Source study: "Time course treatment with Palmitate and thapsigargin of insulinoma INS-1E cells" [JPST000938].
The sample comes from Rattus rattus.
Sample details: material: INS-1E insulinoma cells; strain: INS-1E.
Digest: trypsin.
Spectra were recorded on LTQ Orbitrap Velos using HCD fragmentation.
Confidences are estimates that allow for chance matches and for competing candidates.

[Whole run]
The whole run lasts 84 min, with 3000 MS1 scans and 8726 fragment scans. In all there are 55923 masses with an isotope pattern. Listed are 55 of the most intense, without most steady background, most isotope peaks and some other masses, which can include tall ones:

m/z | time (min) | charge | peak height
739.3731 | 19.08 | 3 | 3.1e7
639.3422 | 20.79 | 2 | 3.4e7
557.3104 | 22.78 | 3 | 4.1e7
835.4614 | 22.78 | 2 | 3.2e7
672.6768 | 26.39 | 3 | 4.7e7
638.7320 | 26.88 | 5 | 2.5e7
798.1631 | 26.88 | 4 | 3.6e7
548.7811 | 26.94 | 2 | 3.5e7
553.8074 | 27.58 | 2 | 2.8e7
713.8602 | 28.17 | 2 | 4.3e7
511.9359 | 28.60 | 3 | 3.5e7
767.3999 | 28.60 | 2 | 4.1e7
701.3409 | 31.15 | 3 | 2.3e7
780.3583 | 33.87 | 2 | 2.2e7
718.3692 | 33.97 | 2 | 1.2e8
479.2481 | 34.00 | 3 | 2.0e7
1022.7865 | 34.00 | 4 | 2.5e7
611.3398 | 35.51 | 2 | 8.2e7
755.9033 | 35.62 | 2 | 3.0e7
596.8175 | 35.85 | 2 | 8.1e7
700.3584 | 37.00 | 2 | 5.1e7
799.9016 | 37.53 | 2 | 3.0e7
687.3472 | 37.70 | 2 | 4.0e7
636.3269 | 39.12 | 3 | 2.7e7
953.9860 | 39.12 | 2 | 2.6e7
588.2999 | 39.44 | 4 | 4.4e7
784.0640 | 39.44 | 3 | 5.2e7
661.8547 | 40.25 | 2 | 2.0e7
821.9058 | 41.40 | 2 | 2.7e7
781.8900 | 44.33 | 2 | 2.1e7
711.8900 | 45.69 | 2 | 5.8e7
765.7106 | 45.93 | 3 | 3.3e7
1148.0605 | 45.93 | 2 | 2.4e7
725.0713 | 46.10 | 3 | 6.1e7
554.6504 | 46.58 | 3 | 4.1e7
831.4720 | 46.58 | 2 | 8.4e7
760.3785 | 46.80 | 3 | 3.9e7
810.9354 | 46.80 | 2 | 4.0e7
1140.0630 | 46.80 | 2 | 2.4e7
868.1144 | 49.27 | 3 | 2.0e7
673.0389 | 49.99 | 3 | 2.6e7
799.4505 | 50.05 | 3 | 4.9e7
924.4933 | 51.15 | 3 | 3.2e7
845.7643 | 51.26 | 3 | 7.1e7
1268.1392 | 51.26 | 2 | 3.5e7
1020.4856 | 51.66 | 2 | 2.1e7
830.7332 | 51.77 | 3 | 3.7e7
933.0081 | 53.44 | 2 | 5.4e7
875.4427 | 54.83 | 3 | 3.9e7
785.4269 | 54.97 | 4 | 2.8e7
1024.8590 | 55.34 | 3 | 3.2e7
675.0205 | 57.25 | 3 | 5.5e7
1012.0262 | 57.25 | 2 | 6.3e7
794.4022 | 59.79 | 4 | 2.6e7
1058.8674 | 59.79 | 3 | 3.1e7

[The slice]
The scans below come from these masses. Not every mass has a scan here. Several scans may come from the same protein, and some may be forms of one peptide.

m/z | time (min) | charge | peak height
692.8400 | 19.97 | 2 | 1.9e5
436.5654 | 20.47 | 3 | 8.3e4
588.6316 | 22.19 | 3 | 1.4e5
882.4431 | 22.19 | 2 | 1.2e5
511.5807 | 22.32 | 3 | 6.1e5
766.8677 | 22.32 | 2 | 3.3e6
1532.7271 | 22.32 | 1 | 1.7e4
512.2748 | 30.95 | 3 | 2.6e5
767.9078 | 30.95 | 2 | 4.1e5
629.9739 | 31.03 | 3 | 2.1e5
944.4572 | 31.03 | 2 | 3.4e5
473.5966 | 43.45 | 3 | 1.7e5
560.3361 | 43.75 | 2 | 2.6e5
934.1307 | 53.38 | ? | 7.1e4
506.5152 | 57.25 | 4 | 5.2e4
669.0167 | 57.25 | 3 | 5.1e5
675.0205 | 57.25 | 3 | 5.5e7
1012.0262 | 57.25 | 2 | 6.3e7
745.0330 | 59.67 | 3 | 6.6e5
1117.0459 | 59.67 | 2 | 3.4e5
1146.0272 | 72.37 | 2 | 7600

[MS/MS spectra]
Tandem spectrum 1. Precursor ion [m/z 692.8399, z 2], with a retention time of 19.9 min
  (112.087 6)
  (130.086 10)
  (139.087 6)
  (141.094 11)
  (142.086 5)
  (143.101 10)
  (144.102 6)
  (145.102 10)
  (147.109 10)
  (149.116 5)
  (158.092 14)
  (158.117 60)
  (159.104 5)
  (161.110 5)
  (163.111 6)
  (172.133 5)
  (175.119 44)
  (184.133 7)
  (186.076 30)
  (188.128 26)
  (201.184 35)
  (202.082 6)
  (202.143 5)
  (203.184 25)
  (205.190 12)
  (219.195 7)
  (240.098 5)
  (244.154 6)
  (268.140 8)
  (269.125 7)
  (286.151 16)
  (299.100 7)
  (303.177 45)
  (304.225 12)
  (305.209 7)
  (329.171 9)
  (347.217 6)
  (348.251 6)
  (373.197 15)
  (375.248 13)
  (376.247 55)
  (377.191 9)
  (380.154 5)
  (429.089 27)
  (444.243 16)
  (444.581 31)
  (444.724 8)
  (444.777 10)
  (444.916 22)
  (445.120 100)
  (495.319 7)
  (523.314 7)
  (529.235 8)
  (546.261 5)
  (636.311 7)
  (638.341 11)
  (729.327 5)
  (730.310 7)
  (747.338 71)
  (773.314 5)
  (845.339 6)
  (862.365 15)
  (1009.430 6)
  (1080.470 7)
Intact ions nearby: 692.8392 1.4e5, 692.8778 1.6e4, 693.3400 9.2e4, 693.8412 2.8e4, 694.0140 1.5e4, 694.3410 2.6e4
Ranking:
1. (itraq8)-AFN(deam)SNNEQR [0.99]
From: Brefeldin A-inhibited guanine nucleotide-exchange protein 1 (Arfgef1, D4A631, Rattus norvegicus)
Matched peaks:
m/z 747.338: y6
m/z 376.247: b1
m/z 303.177: y2
m/z 175.119: y1
m/z 286.151: y2-NH3
m/z 862.365: y7
m/z 158.092: y1-NH3
m/z 638.341: b3
m/z 529.235: y4-NH3
m/z 730.310: y6-NH3
m/z 305.209: whole tag
m/z 523.314: b2
m/z 495.319: a2
m/z 348.251: a1
m/z 1009.430: y8
m/z 845.339: y7-NH3
m/z 112.087: imm(R-NH3)
m/z 729.327: y6-H2O
m/z 546.261: y4

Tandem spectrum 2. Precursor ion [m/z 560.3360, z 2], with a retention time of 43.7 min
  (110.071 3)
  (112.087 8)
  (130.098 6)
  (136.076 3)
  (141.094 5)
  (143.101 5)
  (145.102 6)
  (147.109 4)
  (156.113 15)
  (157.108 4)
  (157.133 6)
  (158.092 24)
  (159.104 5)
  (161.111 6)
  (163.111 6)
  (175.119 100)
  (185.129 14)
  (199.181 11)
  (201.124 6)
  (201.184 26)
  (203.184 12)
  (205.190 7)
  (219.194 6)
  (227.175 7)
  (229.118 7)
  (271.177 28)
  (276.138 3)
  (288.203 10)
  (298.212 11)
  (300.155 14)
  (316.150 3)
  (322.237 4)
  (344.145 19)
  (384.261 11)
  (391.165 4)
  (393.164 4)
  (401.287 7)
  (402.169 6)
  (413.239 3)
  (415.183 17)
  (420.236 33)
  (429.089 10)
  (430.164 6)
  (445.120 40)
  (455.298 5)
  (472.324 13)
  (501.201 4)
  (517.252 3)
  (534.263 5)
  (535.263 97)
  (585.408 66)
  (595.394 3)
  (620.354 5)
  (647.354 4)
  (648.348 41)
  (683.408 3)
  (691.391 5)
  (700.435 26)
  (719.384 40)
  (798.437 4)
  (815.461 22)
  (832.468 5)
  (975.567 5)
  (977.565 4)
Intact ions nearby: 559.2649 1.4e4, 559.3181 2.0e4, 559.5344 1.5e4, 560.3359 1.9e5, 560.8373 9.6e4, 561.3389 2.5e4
Ranking:
1. (itraq8)-DDIALLR [0.85]
2. (itraq8)-DDIALIR [0.10]
These differ only by I and L, which have the same mass.
From: Early endosome antigen 1 (Eea1, A0A8I6AIN6, Rattus norvegicus)
Matched peaks (first sequence):
m/z 175.119: y1
m/z 535.263: b2
m/z 585.408: y5
m/z 648.348: b3
m/z 719.384: b4
m/z 420.236: b1
m/z 271.177: y2-NH3
m/z 700.435: y6
m/z 158.092: y1-NH3
m/z 185.129: int. IA
m/z 300.155: int. DIA
m/z 472.324: y4
m/z 199.181: int. LL-CO
m/z 298.212: int. IAL
m/z 384.261: y3-NH3
m/z 288.203: y2
m/z 112.087: imm(R-NH3)
m/z 401.287: y3
m/z 229.118: int. DI
m/z 227.175: int. LL
m/z 201.124: int. DI-CO
m/z 157.133: int. IA-CO
m/z 620.354: a3
m/z 691.391: a4
m/z 832.468: b5
m/z 455.298: y4-NH3
m/z 157.108: y1-H2O
m/z 683.408: y6-NH3
m/z 517.252: b2-H2O
m/z 413.239: int. DIAL

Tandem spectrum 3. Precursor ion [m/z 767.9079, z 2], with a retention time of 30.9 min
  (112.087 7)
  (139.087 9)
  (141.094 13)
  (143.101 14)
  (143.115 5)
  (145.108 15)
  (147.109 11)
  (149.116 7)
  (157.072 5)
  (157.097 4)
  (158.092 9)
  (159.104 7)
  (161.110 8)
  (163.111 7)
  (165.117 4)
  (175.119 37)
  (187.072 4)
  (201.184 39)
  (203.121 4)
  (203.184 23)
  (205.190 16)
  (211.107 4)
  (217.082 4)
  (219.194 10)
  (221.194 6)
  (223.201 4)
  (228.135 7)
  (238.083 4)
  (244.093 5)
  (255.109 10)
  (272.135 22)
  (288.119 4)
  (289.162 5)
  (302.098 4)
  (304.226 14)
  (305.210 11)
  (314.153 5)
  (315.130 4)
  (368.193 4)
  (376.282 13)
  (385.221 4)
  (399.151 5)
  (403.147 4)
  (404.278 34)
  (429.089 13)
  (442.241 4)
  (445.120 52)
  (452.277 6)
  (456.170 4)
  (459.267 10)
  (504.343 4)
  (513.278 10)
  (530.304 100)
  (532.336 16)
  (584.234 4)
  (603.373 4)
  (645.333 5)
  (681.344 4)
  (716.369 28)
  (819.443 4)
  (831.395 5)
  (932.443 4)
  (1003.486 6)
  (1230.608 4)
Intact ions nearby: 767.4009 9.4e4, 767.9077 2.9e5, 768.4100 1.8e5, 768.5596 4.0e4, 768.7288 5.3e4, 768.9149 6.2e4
Ranking:
1. (itraq8)-VQATDADAGLNR [0.99]
From: FAT atypical cadherin 1 (Fat1, A0A8I6AQL3, Rattus norvegicus)
Matched peaks:
m/z 530.304: y5
m/z 175.119: y1
m/z 404.278: b1
m/z 716.369: y7
m/z 272.135: y2-NH3
m/z 532.336: b2
m/z 376.282: a1
m/z 305.210: whole tag
m/z 513.278: y5-NH3
m/z 459.267: y4
m/z 158.092: y1-NH3
m/z 228.135: int. LN
m/z 112.087: imm(R-NH3)
m/z 1003.486: y10
m/z 645.333: y6
m/z 289.162: y2
m/z 244.093: int. DAG
m/z 831.395: y8
m/z 442.241: y4-NH3
m/z 819.443: b5
m/z 217.082: int. TD
m/z 603.373: b3
m/z 315.130: int. ADAG
m/z 504.343: a2
m/z 403.147: int. TDAD
m/z 288.119: int. ATD
m/z 932.443: y9
m/z 302.098: int. DAD
m/z 385.221: y3-NH3
m/z 187.072: int. DA

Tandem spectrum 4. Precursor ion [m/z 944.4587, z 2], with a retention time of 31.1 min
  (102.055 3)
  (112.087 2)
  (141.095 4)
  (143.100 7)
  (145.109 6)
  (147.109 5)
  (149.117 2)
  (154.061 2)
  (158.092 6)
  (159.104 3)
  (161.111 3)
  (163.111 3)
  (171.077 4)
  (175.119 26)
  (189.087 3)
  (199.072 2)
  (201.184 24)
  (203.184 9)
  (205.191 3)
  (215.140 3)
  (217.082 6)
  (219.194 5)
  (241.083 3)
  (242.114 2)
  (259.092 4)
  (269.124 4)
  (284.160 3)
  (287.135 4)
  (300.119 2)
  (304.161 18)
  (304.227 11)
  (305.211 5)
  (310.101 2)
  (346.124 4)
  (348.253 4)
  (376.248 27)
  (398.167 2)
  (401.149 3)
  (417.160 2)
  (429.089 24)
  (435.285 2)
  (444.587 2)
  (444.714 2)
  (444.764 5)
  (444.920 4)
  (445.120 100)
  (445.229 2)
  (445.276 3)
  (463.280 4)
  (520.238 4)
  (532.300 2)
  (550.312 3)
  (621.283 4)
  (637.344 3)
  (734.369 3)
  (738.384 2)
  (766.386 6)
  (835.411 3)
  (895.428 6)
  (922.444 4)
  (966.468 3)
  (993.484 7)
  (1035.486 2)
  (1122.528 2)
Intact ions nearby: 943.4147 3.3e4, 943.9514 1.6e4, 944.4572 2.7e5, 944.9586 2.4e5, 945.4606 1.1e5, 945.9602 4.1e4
Ranking:
1. (itraq8)-ASSSEEASTLTSEER [0.99]
From: Leucine zipper like post translational regulator 1 (Lztr1, A0ABZ3NNP9, Rattus norvegicus)
Matched peaks:
m/z 376.248: b1
m/z 175.119: y1
m/z 304.161: y2
m/z 993.484: y9
m/z 158.092: y1-NH3
m/z 895.428: b6
m/z 766.386: b5
m/z 305.211: whole tag
m/z 287.135: y2-NH3
m/z 346.124: int. SEE
m/z 621.283: y5
m/z 520.238: y4
m/z 463.280: b2
m/z 348.253: a1
m/z 922.444: y8
m/z 550.312: b3
m/z 734.369: y6
m/z 445.276: b2-H2O
m/z 835.411: y7
m/z 102.055: imm(E)
m/z 966.468: b7
m/z 637.344: b4
m/z 532.300: b3-H2O
m/z 435.285: a2
m/z 112.087: imm(R-NH3)
m/z 738.384: a5
m/z 1122.528: y10
m/z 1035.486: b8-H2O
m/z 417.160: int. SEEA

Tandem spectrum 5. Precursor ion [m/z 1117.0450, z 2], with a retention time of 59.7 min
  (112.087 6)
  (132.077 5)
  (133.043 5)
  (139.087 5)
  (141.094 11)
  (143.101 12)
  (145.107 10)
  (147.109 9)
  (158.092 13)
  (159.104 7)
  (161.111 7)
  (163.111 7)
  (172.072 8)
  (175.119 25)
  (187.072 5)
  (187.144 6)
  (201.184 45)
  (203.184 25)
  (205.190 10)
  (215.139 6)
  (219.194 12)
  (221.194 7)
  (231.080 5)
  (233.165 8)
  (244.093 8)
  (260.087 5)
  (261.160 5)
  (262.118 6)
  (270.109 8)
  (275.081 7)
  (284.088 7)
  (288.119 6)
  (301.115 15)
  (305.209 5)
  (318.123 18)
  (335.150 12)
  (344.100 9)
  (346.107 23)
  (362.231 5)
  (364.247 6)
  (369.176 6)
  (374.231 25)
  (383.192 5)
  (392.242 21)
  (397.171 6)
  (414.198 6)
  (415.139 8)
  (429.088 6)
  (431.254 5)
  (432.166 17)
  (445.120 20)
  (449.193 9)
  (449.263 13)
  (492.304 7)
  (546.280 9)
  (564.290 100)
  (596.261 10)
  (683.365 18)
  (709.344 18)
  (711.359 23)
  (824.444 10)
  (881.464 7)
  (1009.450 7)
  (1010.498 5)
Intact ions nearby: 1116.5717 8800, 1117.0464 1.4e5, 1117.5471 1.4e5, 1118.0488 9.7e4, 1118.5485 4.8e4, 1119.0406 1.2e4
Ranking:
1. (itraq8)-SGDFLGETIGNELFNC(cam)R [0.99]
From: Ubiquitin carboxyl-terminal hydrolase 34 (Usp34, A0A8I5ZVK3, Rattus norvegicus)
Matched peaks:
m/z 564.290: b3
m/z 175.119: y1
m/z 711.359: b4
m/z 392.242: b1
m/z 709.344: y5
m/z 318.123: y2-NH3
m/z 683.365: a4
m/z 432.166: y3-NH3
m/z 301.115: int. GNE
m/z 449.263: b2
m/z 158.092: y1-NH3
m/z 335.150: y2
m/z 824.444: b5
m/z 596.261: y4
m/z 449.193: y3
m/z 546.280: b3-H2O
m/z 233.165: int. FL-CO
m/z 244.093: int. NE
m/z 270.109: int. GET-H2O
m/z 172.072: int. GN
m/z 275.081: int. NC(cam)
m/z 881.464: b6
m/z 1009.450: y8
m/z 112.087: imm(R-NH3)
m/z 414.198: int. IGNE
m/z 364.247: a1
m/z 288.119: int. GET
m/z 187.144: int. TI-CO
m/z 215.139: int. TI
m/z 262.118: int. FN
m/z 187.072: int. GE
m/z 133.043: imm(C(cam))
m/z 261.160: int. FL
m/z 431.254: b2-H2O
m/z 305.209: whole tag
m/z 1010.498: b7

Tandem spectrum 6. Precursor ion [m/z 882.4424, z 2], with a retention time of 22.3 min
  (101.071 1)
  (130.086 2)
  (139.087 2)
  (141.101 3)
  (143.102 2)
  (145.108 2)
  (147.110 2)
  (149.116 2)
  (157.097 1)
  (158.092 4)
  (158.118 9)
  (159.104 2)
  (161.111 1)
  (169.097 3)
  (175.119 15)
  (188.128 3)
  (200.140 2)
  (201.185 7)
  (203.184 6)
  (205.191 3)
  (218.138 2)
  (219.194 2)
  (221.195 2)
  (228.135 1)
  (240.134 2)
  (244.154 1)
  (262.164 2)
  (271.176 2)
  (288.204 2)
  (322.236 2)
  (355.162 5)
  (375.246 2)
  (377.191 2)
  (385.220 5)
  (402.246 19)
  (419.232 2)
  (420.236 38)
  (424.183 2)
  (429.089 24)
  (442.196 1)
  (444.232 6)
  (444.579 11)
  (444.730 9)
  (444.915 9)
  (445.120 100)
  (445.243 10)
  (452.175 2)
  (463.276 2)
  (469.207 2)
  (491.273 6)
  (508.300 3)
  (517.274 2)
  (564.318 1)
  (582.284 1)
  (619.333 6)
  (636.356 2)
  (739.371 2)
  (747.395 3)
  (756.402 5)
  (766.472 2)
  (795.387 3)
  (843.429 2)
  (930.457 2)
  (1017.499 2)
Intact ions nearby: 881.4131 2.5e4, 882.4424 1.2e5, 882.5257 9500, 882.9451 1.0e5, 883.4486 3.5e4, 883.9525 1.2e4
Ranking:
1. (itraq8)-DAQQSSSPAADNLR [0.99]
From: Ubiquitin conjugation factor E4 A (Ube4a, Q6P7A2, Rattus norvegicus)
Matched peaks:
m/z 420.236: b1
m/z 402.246: y3
m/z 175.119: y1
m/z 491.273: b2
m/z 619.333: b3
m/z 355.162: int. PAAD
m/z 385.220: y3-NH3
m/z 756.402: y7
m/z 158.092: y1-NH3
m/z 747.395: b4
m/z 463.276: a2
m/z 288.204: y2
m/z 1017.499: y10
m/z 930.457: y9
m/z 240.134: int. PAA
m/z 469.207: int. PAADN
m/z 517.274: y4
m/z 739.371: y7-NH3
m/z 843.429: y8
m/z 271.176: y2-NH3
m/z 582.284: int. PAADNL
m/z 101.071: imm(Q)

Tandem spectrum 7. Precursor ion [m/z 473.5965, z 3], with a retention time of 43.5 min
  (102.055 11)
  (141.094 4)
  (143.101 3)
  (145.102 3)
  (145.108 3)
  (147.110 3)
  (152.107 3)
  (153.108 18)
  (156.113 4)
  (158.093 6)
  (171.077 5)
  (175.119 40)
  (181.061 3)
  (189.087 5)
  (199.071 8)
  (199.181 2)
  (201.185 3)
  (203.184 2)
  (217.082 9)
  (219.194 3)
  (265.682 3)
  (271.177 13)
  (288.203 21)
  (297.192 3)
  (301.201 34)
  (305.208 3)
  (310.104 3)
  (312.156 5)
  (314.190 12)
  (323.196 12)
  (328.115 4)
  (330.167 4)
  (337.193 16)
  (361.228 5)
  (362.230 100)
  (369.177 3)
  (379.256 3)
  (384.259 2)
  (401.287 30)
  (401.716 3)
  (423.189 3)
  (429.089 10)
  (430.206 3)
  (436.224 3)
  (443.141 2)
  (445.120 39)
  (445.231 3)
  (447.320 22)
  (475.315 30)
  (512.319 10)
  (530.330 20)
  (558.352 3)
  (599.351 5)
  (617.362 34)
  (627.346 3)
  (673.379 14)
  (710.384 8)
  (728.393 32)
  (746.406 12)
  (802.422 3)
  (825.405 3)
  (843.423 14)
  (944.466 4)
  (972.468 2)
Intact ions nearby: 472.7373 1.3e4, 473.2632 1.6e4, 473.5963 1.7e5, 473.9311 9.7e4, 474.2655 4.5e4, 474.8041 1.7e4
Ranking:
1. (itraq8)-GLTD(-h2o)ESEILR [0.75]
2. (itraq8)-GLT(-h2o)DESEILR [0.10]
3. (itraq8)-GLTDE(-h2o)SEILR [0.05]
Localization is not certain.
From: HID1 domain containing (Hid1, D4A0C3, Rattus norvegicus)
Matched peaks (first sequence):
m/z 362.230: b1
m/z 175.119: y1
m/z 617.362: y5
m/z 728.393: y6-H2O
m/z 401.287: y3
m/z 475.315: b2
m/z 447.320: a2
m/z 288.203: y2
m/z 530.330: y4
m/z 673.379: b4
m/z 843.423: y7
m/z 271.177: y2-NH3
m/z 746.406: y6
m/z 102.055: imm(E)
m/z 512.319: y4-H2O
m/z 217.082: int. ES
m/z 199.071: int. TD(-h2o)
m/z 158.093: y1-NH3
m/z 171.077: int. TD(-h2o)-CO
m/z 189.087: int. ES-CO
m/z 312.156: int. LTD(-h2o)
m/z 599.351: y5-H2O
m/z 330.167: int. SEI
m/z 944.466: y8
m/z 328.115: int. TD(-h2o)E
m/z 310.104: int. TD(-h2o)E-H2O
m/z 558.352: b3-H2O
m/z 181.061: int. TD(-h2o)-H2O
m/z 305.208: whole tag
m/z 802.422: b5
m/z 825.405: y7-H2O
m/z 443.141: int. D(-h2o)ESE
m/z 384.259: y3-NH3

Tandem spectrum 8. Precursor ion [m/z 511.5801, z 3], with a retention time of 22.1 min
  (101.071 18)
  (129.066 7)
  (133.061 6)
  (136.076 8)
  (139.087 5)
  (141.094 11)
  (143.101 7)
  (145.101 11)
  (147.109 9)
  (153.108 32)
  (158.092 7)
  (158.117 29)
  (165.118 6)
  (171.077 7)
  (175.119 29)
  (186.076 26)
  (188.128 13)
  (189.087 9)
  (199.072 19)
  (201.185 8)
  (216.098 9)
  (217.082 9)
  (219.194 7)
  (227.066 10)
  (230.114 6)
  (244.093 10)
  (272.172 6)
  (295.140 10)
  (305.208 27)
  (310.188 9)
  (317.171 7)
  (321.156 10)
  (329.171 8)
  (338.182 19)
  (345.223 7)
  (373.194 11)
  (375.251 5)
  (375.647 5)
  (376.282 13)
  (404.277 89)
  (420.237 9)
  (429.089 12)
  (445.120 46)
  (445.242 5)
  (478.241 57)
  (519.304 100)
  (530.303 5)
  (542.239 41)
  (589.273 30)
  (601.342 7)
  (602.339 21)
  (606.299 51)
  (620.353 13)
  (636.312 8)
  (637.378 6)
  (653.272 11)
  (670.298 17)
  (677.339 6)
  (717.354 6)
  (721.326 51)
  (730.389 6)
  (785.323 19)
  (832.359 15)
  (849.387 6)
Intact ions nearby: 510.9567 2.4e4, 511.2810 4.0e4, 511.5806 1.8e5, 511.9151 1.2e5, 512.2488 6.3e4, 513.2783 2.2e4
Ranking:
1. (itraq8)-VDTQDQGM(ox)YR [0.99]
From: Brefeldin A-inhibited guanine nucleotide-exchange protein 1 (Arfgef1, D4A631, Rattus norvegicus)
Matched peaks:
m/z 519.304: b2
m/z 404.277: b1
m/z 478.241: y4-CH4SO
m/z 606.299: y5-CH4SO
m/z 721.326: y6-CH4SO
m/z 542.239: y4
m/z 175.119: y1
m/z 305.208: whole tag
m/z 602.339: b3-H2O
m/z 338.182: y2
m/z 785.323: y6
m/z 101.071: imm(Q)
m/z 670.298: y5
m/z 620.353: b3
m/z 376.282: a1
m/z 653.272: y5-NH3
m/z 321.156: y2-NH3
m/z 136.076: imm(Y)
m/z 158.092: y1-NH3
m/z 849.387: y7-CH4SO

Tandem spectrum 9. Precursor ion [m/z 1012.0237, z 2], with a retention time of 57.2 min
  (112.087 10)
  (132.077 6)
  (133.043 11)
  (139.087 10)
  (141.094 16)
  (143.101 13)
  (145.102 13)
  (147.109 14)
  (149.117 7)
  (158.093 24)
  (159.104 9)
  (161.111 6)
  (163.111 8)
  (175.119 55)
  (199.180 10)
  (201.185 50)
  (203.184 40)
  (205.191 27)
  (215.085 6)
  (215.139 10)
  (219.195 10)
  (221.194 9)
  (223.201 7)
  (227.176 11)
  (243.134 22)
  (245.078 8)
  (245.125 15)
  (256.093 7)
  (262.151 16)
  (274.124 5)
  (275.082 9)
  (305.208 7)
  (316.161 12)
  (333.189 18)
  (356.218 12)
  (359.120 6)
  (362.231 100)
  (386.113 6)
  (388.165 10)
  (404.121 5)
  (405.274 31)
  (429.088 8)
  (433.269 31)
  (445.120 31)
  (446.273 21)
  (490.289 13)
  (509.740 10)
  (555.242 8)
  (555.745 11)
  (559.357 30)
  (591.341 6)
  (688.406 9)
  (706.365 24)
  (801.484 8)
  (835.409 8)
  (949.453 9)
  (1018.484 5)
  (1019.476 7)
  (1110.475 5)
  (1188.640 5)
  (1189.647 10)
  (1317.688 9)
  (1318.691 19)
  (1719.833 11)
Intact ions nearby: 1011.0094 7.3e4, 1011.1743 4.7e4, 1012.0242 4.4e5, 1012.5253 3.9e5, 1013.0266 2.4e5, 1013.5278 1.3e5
Ranking:
1. (itraq8)-GAGTDENC(cam)LIEILASR [0.99]
From: Annexin A10 (Anxa10, A0ABK0L9T9, Rattus norvegicus)
Matched peaks:
m/z 362.231: b1
m/z 175.119: y1
m/z 405.274: a2
m/z 433.269: b2
m/z 559.357: y5
m/z 158.093: y1-NH3
m/z 706.365: b5
m/z 243.134: int. IE
m/z 446.273: y4
m/z 333.189: y3
m/z 262.151: y2
m/z 245.125: y2-NH3
m/z 490.289: b3
m/z 356.218: int. LIE
m/z 316.161: y3-NH3
m/z 133.043: imm(C(cam))
m/z 227.176: int. LI
m/z 112.087: imm(R-NH3)
m/z 388.165: int. NC(cam)L
m/z 215.139: int. IE-CO
m/z 199.180: int. LI-CO
m/z 949.453: b7
m/z 275.082: int. NC(cam)
m/z 688.406: y6
m/z 1317.688: y11
m/z 801.484: y7
m/z 245.078: int. DE
m/z 835.409: b6
m/z 305.208: whole tag
m/z 386.113: int. ENC(cam)-H2O
m/z 591.341: b4
m/z 359.120: int. DEN
m/z 404.121: int. ENC(cam)
m/z 1188.640: y10
m/z 274.124: int. C(cam)L

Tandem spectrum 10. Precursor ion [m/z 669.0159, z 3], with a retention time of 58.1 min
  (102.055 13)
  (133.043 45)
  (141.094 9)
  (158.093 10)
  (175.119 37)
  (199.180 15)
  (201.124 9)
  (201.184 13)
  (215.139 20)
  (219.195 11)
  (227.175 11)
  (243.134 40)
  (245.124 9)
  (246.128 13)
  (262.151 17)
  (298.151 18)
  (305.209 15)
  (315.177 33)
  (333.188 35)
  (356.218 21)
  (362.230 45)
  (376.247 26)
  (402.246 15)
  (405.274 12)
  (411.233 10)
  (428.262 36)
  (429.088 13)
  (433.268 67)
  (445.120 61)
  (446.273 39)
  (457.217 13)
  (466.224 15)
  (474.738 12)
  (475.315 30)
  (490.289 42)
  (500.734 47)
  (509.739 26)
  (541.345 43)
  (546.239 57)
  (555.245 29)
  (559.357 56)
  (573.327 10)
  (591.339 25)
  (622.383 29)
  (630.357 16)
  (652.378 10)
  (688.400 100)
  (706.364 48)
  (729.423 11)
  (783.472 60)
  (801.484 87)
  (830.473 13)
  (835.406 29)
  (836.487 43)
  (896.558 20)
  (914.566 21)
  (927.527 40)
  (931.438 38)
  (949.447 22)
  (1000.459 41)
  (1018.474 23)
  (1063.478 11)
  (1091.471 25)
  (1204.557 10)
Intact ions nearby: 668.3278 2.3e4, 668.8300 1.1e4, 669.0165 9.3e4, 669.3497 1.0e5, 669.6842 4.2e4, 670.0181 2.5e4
Ranking: unknown

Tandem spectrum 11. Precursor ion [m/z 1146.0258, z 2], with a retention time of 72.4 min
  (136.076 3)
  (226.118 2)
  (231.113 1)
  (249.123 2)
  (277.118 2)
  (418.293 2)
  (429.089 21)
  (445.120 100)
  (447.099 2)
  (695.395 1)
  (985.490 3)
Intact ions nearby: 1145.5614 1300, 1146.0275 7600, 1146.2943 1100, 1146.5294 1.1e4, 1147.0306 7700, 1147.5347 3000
Ranking: none found

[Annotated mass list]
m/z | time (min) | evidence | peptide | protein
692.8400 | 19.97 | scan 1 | (itraq8)-AFN(deam)SNNEQR | Arfgef1
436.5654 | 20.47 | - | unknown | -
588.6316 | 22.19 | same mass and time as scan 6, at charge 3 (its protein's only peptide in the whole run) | (itraq8)-DAQQSSSPAADNLR | Ube4a (rests on one peptide)
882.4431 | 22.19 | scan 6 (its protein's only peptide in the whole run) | (itraq8)-DAQQSSSPAADNLR | Ube4a (rests on one peptide)
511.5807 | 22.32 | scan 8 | (itraq8)-VDTQDQGM(ox)YR | Arfgef1
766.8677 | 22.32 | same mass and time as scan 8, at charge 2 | (itraq8)-VDTQDQGM(ox)YR | Arfgef1
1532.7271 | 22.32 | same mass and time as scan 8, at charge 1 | (itraq8)-VDTQDQGM(ox)YR | Arfgef1
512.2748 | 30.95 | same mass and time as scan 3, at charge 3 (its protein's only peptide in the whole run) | (itraq8)-VQATDADAGLNR | Fat1 (rests on one peptide)
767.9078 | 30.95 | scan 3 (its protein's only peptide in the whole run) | (itraq8)-VQATDADAGLNR | Fat1 (rests on one peptide)
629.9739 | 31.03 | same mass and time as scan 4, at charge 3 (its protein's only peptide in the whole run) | (itraq8)-ASSSEEASTLTSEER | Lztr1 (rests on one peptide)
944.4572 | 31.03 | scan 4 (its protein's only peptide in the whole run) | (itraq8)-ASSSEEASTLTSEER | Lztr1 (rests on one peptide)
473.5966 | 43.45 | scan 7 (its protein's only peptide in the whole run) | (itraq8)-GLTD(-h2o)ESEILR (site uncertain) | Hid1 (rests on one peptide)
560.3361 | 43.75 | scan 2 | (itraq8)-DDIALLR | Eea1
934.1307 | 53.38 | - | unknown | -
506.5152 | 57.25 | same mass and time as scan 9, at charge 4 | (itraq8)-GAGTDENC(cam)LIEILASR | Anxa10
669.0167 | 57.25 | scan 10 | unknown | -
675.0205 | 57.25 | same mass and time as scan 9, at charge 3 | (itraq8)-GAGTDENC(cam)LIEILASR | Anxa10
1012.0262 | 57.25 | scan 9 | (itraq8)-GAGTDENC(cam)LIEILASR | Anxa10
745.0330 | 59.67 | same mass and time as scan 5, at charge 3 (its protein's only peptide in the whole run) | (itraq8)-SGDFLGETIGNELFNC(cam)R | Usp34 (rests on one peptide)
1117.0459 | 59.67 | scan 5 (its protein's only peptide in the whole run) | (itraq8)-SGDFLGETIGNELFNC(cam)R | Usp34 (rests on one peptide)
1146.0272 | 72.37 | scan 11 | unknown | -

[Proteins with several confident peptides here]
- Scans 1 and 8: 2 peptides of Brefeldin A-inhibited guanine nucleotide-exchange protein 1 (Arfgef1, D4A631, Rattus norvegicus). These scans cover residues 1660-1669 and 1692-1700 of its 1846 residues.